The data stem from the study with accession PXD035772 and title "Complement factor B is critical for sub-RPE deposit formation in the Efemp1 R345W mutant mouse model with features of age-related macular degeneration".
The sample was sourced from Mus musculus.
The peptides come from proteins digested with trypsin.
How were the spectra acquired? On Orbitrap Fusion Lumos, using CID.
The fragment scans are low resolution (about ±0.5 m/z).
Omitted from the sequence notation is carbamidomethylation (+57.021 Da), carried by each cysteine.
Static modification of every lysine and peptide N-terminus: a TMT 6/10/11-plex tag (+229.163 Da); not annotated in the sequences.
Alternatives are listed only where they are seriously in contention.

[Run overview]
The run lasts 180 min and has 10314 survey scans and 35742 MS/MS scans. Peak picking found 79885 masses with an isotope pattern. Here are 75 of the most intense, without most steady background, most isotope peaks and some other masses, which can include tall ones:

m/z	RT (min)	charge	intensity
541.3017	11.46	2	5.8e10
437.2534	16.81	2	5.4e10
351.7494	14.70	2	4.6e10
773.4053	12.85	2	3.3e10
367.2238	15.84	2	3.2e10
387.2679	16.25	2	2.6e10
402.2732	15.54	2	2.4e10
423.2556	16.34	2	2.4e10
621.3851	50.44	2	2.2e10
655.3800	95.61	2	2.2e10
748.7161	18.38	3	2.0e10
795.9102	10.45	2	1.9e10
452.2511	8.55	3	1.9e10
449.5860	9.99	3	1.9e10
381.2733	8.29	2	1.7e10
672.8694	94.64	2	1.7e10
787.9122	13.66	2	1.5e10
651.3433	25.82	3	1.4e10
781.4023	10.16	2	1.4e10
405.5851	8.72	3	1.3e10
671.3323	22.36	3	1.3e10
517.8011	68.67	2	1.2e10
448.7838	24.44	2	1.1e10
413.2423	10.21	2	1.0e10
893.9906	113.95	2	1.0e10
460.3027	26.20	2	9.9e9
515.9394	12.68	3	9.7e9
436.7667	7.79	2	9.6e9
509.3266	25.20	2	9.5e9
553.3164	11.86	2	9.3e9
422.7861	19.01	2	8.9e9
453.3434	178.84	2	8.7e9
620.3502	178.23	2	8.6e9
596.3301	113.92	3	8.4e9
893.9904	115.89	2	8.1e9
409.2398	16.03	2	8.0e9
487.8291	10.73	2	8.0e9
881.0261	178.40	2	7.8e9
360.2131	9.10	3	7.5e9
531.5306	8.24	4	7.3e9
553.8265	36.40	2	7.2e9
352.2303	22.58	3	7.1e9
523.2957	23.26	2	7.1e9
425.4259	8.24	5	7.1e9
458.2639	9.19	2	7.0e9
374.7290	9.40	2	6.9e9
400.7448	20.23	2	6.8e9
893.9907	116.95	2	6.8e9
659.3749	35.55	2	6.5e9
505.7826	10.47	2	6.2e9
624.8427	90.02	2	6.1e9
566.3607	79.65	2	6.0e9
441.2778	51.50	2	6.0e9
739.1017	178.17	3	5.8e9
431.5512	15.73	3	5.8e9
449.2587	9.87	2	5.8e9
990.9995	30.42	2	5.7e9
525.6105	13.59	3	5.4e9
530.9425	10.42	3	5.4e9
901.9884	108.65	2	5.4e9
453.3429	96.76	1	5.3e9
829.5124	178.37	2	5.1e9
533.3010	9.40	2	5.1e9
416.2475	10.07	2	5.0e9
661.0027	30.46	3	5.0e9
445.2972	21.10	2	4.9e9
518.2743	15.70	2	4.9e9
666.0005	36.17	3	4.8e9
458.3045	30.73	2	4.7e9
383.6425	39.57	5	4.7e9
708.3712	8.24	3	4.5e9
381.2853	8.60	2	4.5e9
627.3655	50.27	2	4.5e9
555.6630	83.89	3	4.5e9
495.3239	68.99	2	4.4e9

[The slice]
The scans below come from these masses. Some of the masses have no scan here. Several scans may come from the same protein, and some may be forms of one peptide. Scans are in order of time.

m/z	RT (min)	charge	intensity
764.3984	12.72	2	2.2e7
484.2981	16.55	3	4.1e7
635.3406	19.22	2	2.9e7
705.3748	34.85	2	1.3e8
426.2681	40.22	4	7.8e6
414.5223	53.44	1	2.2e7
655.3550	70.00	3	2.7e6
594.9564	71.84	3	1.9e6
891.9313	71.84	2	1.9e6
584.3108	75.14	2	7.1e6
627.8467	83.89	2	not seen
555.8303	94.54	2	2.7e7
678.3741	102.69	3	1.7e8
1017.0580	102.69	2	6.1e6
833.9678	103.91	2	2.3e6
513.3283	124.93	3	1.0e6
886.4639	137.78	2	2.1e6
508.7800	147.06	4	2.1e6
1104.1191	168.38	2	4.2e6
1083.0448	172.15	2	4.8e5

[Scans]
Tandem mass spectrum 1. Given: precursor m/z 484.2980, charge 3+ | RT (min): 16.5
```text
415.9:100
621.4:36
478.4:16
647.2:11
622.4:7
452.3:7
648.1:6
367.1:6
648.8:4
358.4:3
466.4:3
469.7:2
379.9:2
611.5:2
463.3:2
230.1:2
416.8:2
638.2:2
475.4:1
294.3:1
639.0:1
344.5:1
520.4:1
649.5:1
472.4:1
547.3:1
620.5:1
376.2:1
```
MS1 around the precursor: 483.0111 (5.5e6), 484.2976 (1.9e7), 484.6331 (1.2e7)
Fragment annotation: y4 = 621.4, b3++ +KQN(+0.98) = 415.9, b4++ +T = 466.4, prec-H2O+++ = 478.4, y4 M+1 = 622.4
First choice: KQN(+0.98)TGSK
Probability: 0.90
Other candidates: KQ(+0.98)NTGSK - 0.05
The site of the modification is ambiguous.
Source protein: Heterogeneous nuclear ribonucleoprotein U (Hnrnpu, Q8VEK3)

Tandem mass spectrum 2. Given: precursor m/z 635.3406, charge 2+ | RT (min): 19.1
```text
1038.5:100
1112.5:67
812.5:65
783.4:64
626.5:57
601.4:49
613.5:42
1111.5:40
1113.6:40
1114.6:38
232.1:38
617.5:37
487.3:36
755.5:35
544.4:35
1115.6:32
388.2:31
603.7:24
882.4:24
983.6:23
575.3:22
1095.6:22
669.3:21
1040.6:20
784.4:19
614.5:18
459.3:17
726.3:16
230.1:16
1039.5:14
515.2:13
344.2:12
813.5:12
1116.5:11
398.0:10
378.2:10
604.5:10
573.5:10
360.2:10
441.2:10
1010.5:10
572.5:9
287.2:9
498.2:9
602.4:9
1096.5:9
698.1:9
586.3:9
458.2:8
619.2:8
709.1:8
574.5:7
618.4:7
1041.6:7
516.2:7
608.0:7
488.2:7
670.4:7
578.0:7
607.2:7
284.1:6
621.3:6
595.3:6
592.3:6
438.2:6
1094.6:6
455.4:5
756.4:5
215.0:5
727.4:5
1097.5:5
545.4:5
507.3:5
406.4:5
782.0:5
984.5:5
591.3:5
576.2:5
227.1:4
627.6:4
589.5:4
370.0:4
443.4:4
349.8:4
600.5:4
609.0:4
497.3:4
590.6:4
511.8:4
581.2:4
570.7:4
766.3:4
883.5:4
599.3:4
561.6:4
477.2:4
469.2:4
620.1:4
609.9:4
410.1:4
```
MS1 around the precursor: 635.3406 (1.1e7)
Fragment annotation: y2 +GR = 232.1, y4 +PE = 458.2, y5 +G = 515.2, y7 +PG = 669.3, y8 +G = 726.3, y9 +G = 783.4, y10 +V = 882.4, y11 +T = 983.6, b1 +G = 287.2, b2 +T = 388.2, b3 +V = 487.3, b4 +G = 544.4, b5 +G = 601.4, b7 +PG = 755.5, b8 +G = 812.5, b10 +PE = 1038.5, b11 +G = 1095.6, y3-NH3 = 344.2, y4-NH3 = 441.2, y5-H2O = 497.3, y5-NH3 = 498.2, b3-H2O = 469.2, a2 = 360.2, a3 = 459.3, prec-H2O++ = 626.5, b3 M+1 = 488.2, b4 M+1 = 545.4, b5 M+1 = 602.4, y8 M+1 = 727.4, b7 M+1 = 756.4, y9 M+1 = 784.4, b8 M+1 = 813.5, y10 M+1 = 883.5, y11 M+1 = 984.5, b10 M+1 = 1039.5, b11 M+1 = 1096.5
First choice: GTVGGPGGPEGR
Probability: 0.99
Source protein: Solute carrier family 12 member 9 (Slc12a9, Q99MR3)

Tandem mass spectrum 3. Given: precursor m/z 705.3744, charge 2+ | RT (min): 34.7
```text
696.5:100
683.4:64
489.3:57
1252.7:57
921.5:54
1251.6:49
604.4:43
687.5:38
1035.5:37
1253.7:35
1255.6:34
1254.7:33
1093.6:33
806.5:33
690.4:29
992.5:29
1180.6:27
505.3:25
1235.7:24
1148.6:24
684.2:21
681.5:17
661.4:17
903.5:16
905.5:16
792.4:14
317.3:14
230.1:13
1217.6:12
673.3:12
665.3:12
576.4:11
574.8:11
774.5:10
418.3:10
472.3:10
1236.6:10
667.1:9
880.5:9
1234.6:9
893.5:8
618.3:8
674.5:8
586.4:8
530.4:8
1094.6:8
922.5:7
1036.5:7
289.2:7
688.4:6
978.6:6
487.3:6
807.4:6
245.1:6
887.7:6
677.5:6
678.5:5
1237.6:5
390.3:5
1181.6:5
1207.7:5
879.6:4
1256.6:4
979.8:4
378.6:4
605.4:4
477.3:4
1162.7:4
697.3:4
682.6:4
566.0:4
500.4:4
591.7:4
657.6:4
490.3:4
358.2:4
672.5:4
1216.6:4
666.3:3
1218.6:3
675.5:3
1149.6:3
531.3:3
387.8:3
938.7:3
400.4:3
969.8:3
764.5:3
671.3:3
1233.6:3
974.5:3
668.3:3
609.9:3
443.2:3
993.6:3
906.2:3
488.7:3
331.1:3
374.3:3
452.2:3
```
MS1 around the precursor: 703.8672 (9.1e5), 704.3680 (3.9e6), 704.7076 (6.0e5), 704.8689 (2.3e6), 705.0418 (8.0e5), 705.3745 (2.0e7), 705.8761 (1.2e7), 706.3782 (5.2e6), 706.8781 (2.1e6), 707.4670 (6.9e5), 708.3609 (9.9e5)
Fragment annotation: y4 = 489.3, y5 +E = 618.3, y7 +TS = 806.5, y8 +V = 905.5, y9 +S = 992.5, y10 +T = 1093.6, b1 +S = 317.3, b2 +T = 418.3, b3 +S = 505.3, b4 +V = 604.4, b6 +TS = 792.4, b7 +E = 921.5, b8 +N = 1035.5, b9 +L = 1148.6, b10 +S = 1235.7, y4-NH3 = 472.3, y9-H2O = 974.5, b2-H2O = 400.4, b3-H2O = 487.3, b4-H2O = 586.4, b5-H2O = 687.5, b6-H2O = 774.5, b7-H2O = 903.5, b10-H2O = 1217.6, a1 = 289.2, a2 = 390.3, a3 = 477.3, a4 = 576.4, a6 = 764.5, a7 = 893.5, a10 = 1207.7, prec-H2O++ = 696.5, y4 M+1 = 490.3, b4 M+1 = 605.4, y7 M+1 = 807.4, b7 M+1 = 922.5, y9 M+1 = 993.6, b8 M+1 = 1036.5, y10 M+1 = 1094.6, b9 M+1 = 1149.6, b10 M+1 = 1236.6
First choice: STSVTSENLSR
Probability: 0.99
Source protein: Microtubule-associated protein RP/EB family member 3 (Mapre3, D3Z6G3)

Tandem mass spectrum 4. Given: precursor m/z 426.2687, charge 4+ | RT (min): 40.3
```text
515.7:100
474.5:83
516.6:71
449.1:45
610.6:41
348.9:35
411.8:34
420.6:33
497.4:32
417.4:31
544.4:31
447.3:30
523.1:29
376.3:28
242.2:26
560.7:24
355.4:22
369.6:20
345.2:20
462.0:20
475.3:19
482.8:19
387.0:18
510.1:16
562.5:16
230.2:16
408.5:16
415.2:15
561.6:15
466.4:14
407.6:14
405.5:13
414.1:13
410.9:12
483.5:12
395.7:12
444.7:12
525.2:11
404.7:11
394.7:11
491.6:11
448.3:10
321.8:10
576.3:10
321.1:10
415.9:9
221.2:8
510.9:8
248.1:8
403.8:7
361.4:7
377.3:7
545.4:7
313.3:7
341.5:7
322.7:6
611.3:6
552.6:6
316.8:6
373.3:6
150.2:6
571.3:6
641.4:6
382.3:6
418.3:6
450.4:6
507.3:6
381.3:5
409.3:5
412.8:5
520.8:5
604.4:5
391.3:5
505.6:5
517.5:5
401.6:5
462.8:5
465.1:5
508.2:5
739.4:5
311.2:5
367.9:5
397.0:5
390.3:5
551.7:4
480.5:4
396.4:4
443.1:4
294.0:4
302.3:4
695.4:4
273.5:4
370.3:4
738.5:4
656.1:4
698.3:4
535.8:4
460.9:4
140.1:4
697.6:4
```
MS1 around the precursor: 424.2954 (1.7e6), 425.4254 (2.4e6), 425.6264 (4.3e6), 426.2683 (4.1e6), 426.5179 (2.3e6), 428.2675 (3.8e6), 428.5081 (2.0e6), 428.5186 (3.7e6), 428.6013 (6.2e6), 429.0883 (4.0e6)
Fragment annotation: y1 +K = 376.3, y2 +A = 447.3, y3 +P = 544.4, y4 +P = 641.4, y5 +P = 738.5, y7++ +VR = 497.4, y9++ +PE = 610.6, y9+++ = 407.6, b2++ +PR = 242.2, b4++ +PE = 355.4, b5++ +V = 404.7, b6++ +R = 482.8, b2-NH3 = 466.4, y1 M+1 = 377.3, y2 M+1 = 448.3, y3 M+1 = 545.4
First choice: PRPEVRPPPAK
Probability: 0.99
Source protein: Myelin-associated oligodendrocyte basic protein (Mobp, Q9D2P8)

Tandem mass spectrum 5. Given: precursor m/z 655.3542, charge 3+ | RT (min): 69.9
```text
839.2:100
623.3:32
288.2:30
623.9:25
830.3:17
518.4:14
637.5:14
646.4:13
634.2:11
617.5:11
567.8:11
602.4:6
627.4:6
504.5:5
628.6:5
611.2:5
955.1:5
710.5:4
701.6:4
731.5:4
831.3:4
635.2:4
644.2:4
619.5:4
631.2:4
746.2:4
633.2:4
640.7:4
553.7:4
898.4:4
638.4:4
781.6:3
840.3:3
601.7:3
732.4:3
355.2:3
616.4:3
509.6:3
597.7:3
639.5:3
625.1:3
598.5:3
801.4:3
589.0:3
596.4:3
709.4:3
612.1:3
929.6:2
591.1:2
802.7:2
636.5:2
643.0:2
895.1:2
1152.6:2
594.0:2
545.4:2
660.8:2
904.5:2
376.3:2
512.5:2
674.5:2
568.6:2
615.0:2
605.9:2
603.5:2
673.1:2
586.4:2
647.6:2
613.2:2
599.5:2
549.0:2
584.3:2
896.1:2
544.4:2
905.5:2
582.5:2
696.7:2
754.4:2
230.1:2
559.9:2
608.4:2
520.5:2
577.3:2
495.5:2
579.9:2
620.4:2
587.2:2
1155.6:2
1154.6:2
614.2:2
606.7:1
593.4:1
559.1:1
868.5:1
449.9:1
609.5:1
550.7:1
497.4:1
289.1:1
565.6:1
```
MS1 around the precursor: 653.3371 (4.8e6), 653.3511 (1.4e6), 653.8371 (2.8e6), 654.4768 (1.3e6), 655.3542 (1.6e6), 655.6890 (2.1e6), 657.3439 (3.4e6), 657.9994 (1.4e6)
Fragment annotation: y2 +LR = 288.2, y6 = 644.2, y8 +VS = 830.3, y9 +V = 929.6, y12++ +QPH = 646.4, b3 +DRD = 616.4, b6 +GQP = 898.4, b7++ +H = 518.4, b8++ +V = 567.8, b9++ +V = 617.5, b10++ +S = 660.8, b11++ +V = 710.5, b13++ +AA = 781.6, b14++ +D = 839.2, y12-H2O++ = 637.5, y8 M+1 = 831.3
First choice: DRDGQPHVVSVAADLR
Probability: 0.99
Source protein: Tenascin XB (Tnxb, A0A5F8MPH8)

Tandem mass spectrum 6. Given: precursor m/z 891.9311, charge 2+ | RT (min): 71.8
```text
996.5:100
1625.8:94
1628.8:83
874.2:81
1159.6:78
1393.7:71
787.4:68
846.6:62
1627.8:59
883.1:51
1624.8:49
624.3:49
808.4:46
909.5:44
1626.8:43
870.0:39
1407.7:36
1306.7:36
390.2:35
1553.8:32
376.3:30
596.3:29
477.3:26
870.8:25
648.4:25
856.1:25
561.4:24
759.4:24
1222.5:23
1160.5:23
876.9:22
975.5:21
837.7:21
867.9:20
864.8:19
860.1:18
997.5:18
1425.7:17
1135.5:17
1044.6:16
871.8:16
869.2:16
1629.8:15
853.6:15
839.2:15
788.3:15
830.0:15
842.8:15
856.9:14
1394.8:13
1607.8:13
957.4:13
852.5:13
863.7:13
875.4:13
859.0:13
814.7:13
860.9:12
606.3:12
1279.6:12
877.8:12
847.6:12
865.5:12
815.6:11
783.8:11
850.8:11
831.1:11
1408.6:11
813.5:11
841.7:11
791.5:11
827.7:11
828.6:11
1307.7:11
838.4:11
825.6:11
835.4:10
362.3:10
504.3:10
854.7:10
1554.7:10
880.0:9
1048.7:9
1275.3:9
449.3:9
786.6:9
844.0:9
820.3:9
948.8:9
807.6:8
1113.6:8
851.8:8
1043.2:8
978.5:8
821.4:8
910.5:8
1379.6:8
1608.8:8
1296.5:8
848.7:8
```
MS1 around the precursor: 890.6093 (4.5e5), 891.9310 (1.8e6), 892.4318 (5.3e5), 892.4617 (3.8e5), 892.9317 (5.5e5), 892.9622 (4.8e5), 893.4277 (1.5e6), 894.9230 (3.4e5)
Fragment annotation: y1 +K = 376.3, y2 +Q = 504.3, y3 +G = 561.4, y4 +S = 648.4, y5 +C = 808.4, y6 +T = 909.5, y7 +S = 996.5, y8 +Y = 1159.6, y9 +F = 1306.7, y10 +S = 1393.7, b1 +C = 390.2, b2 +S = 477.3, b3 +F = 624.3, b4 +Y = 787.4, b6 +ST = 975.5, b7 +C = 1135.5, b8 +S = 1222.5, b9 +G = 1279.6, b10 +Q = 1407.7, y7-H2O = 978.5, b3-H2O = 606.3, b6-H2O = 957.4, a1 = 362.3, a2 = 449.3, a3 = 596.3, a4 = 759.4, a10 = 1379.6, prec-H2O++ = 883.1, b4 M+1 = 788.3, y6 M+1 = 910.5, y7 M+1 = 997.5, y8 M+1 = 1160.5, y9 M+1 = 1307.7, y10 M+1 = 1394.8, b10 M+1 = 1408.6
First choice: CSFYSTCSGQK
Probability: 0.99
Source protein: Plakophilin-1 (Pkp1, P97350)

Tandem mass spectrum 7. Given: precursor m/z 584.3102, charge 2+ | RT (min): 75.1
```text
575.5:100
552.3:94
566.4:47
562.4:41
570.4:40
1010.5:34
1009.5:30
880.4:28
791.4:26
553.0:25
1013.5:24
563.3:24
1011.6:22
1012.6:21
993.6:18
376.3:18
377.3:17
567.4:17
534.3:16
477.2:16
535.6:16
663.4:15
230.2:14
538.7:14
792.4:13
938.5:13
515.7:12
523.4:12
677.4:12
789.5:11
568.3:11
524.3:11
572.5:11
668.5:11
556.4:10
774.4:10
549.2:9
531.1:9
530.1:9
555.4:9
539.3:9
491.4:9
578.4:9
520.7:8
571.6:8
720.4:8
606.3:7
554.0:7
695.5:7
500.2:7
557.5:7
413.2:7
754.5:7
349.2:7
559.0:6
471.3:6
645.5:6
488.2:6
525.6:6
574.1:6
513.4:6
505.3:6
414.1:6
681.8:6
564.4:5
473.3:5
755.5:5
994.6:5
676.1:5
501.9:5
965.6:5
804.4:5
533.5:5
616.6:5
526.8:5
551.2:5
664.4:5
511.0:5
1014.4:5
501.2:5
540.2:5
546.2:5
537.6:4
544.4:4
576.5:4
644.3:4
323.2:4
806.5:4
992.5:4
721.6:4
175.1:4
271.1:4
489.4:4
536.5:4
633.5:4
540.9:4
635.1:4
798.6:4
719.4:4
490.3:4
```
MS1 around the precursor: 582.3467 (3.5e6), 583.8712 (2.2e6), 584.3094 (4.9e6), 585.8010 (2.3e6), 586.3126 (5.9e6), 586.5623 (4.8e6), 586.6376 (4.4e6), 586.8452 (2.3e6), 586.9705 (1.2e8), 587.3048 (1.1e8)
Fragment annotation: y1 +R = 175.1, y4 +GCL = 505.3, y5 +T = 606.3, y6 +A = 677.4, y7 +N = 791.4, b1 +F = 377.3, b2 +N = 491.4, b3 +A = 562.4, b4 +T = 663.4, b5 +G = 720.4, b6 +C = 880.4, b7 +L = 993.6, y7-NH3 = 774.4, b2-H2O = 473.3, b3-H2O = 544.4, b4-H2O = 645.5, a3 = 534.3, a7 = 965.6, prec-H2O++ = 575.5, b4 M+1 = 664.4, y7 M+1 = 792.4, b7 M+1 = 994.6
First choice: FNATGCLR
Probability: 0.99
Source protein: Plakophilin-1 (Pkp1, P97350)

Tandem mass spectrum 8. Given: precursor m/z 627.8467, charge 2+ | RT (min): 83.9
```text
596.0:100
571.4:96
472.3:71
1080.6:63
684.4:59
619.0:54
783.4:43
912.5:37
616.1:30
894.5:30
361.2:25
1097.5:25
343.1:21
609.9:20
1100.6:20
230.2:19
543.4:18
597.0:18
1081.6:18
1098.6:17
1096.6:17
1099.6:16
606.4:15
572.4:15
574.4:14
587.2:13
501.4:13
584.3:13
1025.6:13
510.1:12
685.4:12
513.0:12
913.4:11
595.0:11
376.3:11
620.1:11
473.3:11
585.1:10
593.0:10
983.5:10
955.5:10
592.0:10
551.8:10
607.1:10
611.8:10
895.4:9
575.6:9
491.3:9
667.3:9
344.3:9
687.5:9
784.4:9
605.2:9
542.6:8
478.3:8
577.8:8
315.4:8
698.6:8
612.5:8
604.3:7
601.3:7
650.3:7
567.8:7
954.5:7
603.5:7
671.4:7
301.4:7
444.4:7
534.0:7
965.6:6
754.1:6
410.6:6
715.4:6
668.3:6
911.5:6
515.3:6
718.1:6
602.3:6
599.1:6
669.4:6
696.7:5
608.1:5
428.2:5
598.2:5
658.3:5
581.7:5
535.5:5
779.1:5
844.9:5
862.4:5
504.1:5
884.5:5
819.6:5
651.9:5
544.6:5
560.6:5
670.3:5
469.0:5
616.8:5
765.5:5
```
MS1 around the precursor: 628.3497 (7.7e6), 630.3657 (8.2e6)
Fragment annotation: y3 +ADR = 361.2, y5 +PE = 587.2, y6 +P = 684.4, y7 +V = 783.4, y8 +E = 912.5, b2 +LE = 472.3, b3 +V = 571.4, b6 +PPE = 894.5, b7 +A = 965.6, b8 +D = 1080.6, y6-NH3 = 667.3, a1 = 315.4, a2 = 444.4, a3 = 543.4, prec-H2O++ = 619.0, b2 M+1 = 473.3, b3 M+1 = 572.4, y6 M+1 = 685.4, y7 M+1 = 784.4, y8 M+1 = 913.4, b8 M+1 = 1081.6
First choice: LEVPPEADR
Probability: 0.99
Source protein: Tenascin XB (Tnxb, A0A5F8MPH8)

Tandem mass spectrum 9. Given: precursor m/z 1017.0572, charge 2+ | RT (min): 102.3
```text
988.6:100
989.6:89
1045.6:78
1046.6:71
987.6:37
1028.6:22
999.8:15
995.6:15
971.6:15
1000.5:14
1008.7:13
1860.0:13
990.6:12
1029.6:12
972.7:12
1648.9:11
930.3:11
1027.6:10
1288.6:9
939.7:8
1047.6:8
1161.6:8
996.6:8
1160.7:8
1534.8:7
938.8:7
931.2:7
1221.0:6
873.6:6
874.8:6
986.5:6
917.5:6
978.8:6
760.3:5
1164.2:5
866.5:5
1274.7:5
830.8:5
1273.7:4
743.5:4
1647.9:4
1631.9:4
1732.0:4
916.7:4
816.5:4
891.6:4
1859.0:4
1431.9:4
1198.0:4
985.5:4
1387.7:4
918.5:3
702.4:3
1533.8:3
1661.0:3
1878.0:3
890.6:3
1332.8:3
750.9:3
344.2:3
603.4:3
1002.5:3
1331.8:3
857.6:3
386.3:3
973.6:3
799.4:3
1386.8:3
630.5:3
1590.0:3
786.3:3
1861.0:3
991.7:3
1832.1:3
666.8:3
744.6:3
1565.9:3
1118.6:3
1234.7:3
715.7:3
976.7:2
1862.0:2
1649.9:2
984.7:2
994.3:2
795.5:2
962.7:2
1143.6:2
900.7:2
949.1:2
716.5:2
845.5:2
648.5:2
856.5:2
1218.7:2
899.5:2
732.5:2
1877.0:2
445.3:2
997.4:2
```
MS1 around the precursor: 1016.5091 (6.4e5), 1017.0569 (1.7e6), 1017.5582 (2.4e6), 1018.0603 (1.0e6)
Fragment annotation: y4 = 445.3, y6 +SA = 603.4, y7 +V = 702.4, y8 +N = 816.5, y9 +T = 917.5, y10 +Q = 1045.6, y11 +D = 1160.7, y12 +L = 1273.7, y13 +I = 1386.8, y14 +F = 1533.8, y15 +N = 1647.9, b1 +R = 386.3, b5 = 873.6, b6 +D = 988.6, b9 +QTN = 1331.8, b15 = 1859.0, b15++ = 930.3, y8-NH3 = 799.4, y9-H2O = 899.5, y10-H2O = 1027.6, y10-NH3 = 1028.6, y11-NH3 = 1143.6, b3-NH3 = 630.5, b4-NH3 = 743.5, b5-NH3 = 856.5, b6-NH3 = 971.6, a4 = 732.5, a5 = 845.5, y9 M+1 = 918.5, y10-NH3 M+1 = 1029.6
First choice: RNFILDQTNVSAAAQR
Probability: 0.99
Source protein: Heterogeneous nuclear ribonucleoprotein U (Hnrnpu, Q8VEK3)

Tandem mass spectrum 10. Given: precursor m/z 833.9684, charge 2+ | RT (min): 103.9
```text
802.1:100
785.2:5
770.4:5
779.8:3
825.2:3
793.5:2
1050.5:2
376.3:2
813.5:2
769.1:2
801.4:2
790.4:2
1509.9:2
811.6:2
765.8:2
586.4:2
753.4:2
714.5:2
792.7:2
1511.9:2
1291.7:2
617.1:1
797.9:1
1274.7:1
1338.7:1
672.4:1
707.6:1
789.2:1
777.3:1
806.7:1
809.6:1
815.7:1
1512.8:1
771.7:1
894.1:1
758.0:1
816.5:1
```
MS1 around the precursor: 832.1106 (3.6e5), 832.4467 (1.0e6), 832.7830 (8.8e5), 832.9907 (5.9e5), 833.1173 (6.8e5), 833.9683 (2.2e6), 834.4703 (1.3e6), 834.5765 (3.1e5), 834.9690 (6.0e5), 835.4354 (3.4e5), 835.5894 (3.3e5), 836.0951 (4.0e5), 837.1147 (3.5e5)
Fragment annotation: y1 +K = 376.3, b3 +VQE = 586.4, b4 +Q = 714.5, b5 +V = 813.5, b9 = 1291.7, prec-H2O++ = 825.2
First choice: VQEQVM(+15.99)MTVK
Probability: 0.80
Other candidates: VQEQVMM(+15.99)TVK - 0.10
The site of the modification is ambiguous.
Source protein: Plakophilin-1 (Pkp1, P97350)

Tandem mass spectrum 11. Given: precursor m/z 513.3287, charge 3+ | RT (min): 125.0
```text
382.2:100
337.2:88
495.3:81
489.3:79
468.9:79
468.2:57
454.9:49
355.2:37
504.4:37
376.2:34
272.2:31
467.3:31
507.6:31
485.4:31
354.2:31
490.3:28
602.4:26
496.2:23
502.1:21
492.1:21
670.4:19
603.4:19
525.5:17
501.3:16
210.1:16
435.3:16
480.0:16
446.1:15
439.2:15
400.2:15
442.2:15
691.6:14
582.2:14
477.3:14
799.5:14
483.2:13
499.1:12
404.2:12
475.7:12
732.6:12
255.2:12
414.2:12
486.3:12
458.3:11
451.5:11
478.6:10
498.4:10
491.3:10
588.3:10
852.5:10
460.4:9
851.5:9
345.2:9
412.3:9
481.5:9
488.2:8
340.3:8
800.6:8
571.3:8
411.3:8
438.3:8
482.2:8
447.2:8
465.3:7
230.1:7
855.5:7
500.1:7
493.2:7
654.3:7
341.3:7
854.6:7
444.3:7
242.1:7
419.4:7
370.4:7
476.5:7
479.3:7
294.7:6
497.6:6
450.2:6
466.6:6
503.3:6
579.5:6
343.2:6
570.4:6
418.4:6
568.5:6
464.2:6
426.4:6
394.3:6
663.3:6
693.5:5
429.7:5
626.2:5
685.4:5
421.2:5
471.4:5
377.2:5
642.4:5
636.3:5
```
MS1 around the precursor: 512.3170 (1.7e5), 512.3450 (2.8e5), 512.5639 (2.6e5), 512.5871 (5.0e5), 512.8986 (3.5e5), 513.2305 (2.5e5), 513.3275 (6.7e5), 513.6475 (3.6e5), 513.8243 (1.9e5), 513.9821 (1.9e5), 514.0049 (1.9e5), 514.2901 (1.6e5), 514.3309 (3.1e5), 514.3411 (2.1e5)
Fragment annotation: nothing assigned
First choice: unknown

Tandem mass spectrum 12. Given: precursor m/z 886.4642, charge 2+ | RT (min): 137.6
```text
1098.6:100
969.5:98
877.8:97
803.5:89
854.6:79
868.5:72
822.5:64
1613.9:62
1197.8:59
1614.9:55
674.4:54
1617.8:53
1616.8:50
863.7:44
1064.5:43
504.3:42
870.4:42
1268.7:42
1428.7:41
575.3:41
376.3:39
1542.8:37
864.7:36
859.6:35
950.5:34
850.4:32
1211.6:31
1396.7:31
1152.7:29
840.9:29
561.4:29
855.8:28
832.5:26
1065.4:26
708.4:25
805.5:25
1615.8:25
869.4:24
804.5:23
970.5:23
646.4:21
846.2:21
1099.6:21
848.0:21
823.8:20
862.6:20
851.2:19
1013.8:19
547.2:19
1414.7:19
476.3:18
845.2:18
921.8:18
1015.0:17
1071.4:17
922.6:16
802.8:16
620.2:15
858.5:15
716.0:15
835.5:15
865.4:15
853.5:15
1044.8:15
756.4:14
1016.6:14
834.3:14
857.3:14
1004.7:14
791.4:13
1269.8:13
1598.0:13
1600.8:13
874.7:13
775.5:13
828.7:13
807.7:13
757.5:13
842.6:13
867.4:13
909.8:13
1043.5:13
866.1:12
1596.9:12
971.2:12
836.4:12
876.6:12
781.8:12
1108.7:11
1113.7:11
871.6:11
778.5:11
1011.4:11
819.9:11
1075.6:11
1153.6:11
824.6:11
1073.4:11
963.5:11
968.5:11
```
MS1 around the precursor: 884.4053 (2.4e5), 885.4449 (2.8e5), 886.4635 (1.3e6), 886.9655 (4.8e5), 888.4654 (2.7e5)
Fragment annotation: y1 +K = 376.3, y3 +GQ = 561.4, y4 +F = 708.4, y5 +N = 822.5, y6 +F = 969.5, y7 +E = 1098.6, y8 +V = 1197.8, y9 +A = 1268.7, y10 +C = 1428.7, b3 +NCA = 575.3, b4 +V = 674.4, b5 +E = 803.5, b6 +F = 950.5, b7 +N = 1064.5, b8 +F = 1211.6, b10 +GQ = 1396.7, a2 = 476.3, a4 = 646.4, b2 or y2 = 504.3, prec-H2O++ = 877.8, b5 M+1 = 804.5, y6 M+1 = 970.5, b7 M+1 = 1065.4, y7 M+1 = 1099.6, y9 M+1 = 1269.8
First choice: NCAVEFNFGQK
Probability: 0.99
Source protein: Heterogeneous nuclear ribonucleoprotein U (Hnrnpu, Q8VEK3)

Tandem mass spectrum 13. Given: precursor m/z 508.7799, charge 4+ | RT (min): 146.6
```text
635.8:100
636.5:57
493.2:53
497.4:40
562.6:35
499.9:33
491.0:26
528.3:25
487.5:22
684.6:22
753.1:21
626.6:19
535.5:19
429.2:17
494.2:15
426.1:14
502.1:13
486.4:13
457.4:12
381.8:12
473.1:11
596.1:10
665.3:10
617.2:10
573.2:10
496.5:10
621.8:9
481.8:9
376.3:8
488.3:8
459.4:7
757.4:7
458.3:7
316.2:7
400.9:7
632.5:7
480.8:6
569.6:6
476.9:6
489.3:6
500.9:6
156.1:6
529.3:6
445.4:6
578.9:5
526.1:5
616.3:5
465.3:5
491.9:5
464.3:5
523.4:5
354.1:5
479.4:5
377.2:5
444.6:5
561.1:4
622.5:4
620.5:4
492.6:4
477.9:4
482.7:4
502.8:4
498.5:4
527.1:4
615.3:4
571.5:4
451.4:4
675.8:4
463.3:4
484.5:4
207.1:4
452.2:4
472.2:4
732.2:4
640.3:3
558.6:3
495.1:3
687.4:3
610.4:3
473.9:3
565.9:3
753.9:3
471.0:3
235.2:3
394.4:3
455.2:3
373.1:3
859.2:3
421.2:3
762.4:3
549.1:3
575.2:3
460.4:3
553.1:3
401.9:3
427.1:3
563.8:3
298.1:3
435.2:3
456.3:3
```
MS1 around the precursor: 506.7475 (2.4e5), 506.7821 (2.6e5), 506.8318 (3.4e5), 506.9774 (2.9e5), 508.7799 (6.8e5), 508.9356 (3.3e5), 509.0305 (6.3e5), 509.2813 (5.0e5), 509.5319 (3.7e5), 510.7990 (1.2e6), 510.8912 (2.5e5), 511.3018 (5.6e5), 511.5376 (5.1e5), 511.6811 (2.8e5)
Fragment annotation: y1 +H = 156.1, y2 +C = 316.2, y3 +L = 429.2, y4 +V = 528.3, y5 +H = 665.3, y6 +P = 762.4, y6++ = 381.8, y10+++ = 426.1, b3 +EVL = 571.5, b5 +AD = 757.4, b6++ +R = 457.4, b8++ +PL = 562.6, b9++ +F = 635.8, b10++ +P = 684.6, b11++ +H = 753.1, b12+++ +V = 535.5, b13+++ +L = 573.2, b14+++ +C = 626.6, y4 M+1 = 529.3
First choice: EVLADRPLFPHVLCH
Probability: 0.99
Source protein: Heterogeneous nuclear ribonucleoprotein U (Hnrnpu, Q8VEK3)

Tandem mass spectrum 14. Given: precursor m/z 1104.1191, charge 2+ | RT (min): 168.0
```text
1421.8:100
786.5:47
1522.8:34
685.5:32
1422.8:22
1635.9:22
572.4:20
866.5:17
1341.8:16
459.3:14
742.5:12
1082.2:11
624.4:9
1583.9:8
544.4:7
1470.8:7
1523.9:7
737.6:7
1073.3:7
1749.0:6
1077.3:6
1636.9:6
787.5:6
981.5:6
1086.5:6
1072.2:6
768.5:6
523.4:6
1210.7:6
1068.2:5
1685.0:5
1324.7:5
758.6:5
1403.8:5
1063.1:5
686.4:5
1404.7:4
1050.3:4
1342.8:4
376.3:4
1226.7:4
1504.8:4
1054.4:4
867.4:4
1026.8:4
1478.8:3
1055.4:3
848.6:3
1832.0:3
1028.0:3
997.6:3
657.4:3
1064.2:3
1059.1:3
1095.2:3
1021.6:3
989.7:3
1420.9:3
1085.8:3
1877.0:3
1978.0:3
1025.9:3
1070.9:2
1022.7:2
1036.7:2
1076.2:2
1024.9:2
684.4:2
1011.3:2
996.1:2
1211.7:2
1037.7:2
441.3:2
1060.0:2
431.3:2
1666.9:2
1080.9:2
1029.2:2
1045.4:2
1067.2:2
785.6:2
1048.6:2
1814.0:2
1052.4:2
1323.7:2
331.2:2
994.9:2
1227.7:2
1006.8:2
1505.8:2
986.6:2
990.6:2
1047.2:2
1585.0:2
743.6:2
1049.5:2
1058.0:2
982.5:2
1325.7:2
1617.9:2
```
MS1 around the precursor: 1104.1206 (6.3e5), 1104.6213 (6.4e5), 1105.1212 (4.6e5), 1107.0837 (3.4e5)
Fragment annotation: y1 +K = 376.3, y2 +F = 523.4, y3 +T = 624.4, y4 +L = 737.6, y6 +DE = 981.5, y8 +TQ = 1210.7, y10 +PN = 1421.8, y11 +T = 1522.8, y12 +L = 1635.9, y13 +I = 1749.0, y14 +Q = 1877.0, b1 +T = 331.2, b2 +Q = 459.3, b3 +I = 572.4, b4 +L = 685.5, b5 +T = 786.5, b7 +PN = 997.6, b9 +TQ = 1226.7, b10 +D = 1341.8, b11 +E = 1470.8, b12 +L = 1583.9, b13 +T = 1685.0, b14 +F = 1832.0, y5-H2O = 848.6, y10-H2O = 1403.8, y11-H2O = 1504.8, y12-H2O = 1617.9, b2-H2O = 441.3, b5-H2O = 768.5, b10-H2O = 1323.7, b13-H2O = 1666.9, b14-H2O = 1814.0, a2 = 431.3, a3 = 544.4, a4 = 657.4, a5 = 758.6, y5 or b6-NH3 = 866.5, prec-H2O++ = 1095.2, b4 M+1 = 686.4, b5 M+1 = 787.5, y6 M+1 = 982.5, y8 M+1 = 1211.7, b9 M+1 = 1227.7, b10 M+1 = 1342.8, y10 M+1 = 1422.8, y11 M+1 = 1523.9, b12 M+1 = 1585.0, y12 M+1 = 1636.9
First choice: TQILTPNTQDELTFK
Probability: 0.99
Source protein: N-acetylgalactosamine kinase (Galk2, Q68FH4)

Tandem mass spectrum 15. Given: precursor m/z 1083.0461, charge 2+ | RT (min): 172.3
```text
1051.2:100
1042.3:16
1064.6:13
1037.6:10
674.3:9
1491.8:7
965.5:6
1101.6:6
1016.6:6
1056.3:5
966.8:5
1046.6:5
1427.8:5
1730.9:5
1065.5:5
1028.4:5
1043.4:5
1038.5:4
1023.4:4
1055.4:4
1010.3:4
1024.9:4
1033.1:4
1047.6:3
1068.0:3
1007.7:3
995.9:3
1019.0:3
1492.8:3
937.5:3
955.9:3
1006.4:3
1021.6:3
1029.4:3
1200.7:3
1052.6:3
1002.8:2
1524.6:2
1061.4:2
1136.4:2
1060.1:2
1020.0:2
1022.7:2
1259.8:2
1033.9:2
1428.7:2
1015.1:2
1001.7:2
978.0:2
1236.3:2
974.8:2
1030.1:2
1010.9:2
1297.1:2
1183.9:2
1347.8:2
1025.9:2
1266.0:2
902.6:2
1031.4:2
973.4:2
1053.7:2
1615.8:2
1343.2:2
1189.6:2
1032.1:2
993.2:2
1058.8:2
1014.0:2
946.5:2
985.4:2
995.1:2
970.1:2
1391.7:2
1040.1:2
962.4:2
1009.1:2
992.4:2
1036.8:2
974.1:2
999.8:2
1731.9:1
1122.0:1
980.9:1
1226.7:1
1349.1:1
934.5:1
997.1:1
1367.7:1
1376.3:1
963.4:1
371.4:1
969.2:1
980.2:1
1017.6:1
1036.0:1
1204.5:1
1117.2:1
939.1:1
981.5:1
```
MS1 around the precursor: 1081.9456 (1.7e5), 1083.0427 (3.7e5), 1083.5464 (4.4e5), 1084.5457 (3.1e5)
Fragment annotation: y9 = 1101.6, y10 +V = 1200.7, y13 +SGF = 1491.8, b5 = 674.3, b8 +SGF = 965.5, b9 +V = 1064.6, b15 = 1730.9, b9-H2O = 1046.6, a8 = 937.5, b9 M+1 = 1065.5, y13 M+1 = 1492.8, b15 M+1 = 1731.9
First choice: NASGDSGFVPNNILDIM(+15.99)R
Probability: 0.90
Source protein: Epidermal growth factor receptor kinase substrate 8 (Eps8, Q08509)

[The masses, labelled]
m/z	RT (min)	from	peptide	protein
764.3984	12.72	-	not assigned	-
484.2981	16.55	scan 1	KQN(+0.98)TGSK (site uncertain)	Hnrnpu
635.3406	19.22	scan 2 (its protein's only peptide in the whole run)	GTVGGPGGPEGR	Slc12a9 (rests on one peptide)
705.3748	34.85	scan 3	STSVTSENLSR	Mapre3
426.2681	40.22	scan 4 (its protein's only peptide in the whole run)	PRPEVRPPPAK	Mobp (rests on one peptide)
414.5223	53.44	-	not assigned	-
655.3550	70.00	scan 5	DRDGQPHVVSVAADLR	Tnxb
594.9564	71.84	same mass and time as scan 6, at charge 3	CSFYSTCSGQK	Pkp1
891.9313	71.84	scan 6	CSFYSTCSGQK	Pkp1
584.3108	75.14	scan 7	FNATGCLR	Pkp1
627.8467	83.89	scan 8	LEVPPEADR	Tnxb
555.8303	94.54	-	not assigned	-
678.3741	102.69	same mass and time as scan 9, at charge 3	RNFILDQTNVSAAAQR	Hnrnpu
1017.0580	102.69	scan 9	RNFILDQTNVSAAAQR	Hnrnpu
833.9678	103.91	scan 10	VQEQVM(+15.99)MTVK (site uncertain)	Pkp1
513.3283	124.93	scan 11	not assigned	-
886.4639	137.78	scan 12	NCAVEFNFGQK	Hnrnpu
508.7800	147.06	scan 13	EVLADRPLFPHVLCH	Hnrnpu
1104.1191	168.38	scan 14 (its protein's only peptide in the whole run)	TQILTPNTQDELTFK	Galk2 (rests on one peptide)
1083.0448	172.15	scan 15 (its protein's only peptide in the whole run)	NASGDSGFVPNNILDIM(+15.99)R	Eps8 (rests on one peptide)

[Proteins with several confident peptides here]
- Scans 1, 9, 12 and 13: 4 peptides of Heterogeneous nuclear ribonucleoprotein U (Hnrnpu, Q8VEK3). These scans cover residues 413-438, 551-566 and 658-664 of its 800 residues.
- Scans 5 and 8: 2 peptides of Tenascin XB (Tnxb, A0A5F8MPH8). These scans cover residues 871-879 and 1936-1951 of its 4356 residues.
- Scans 6, 7 and 10: 3 peptides of Plakophilin-1 (Pkp1, P97350). These scans cover residues 41-50, 185-195 and 405-412 of its 728 residues.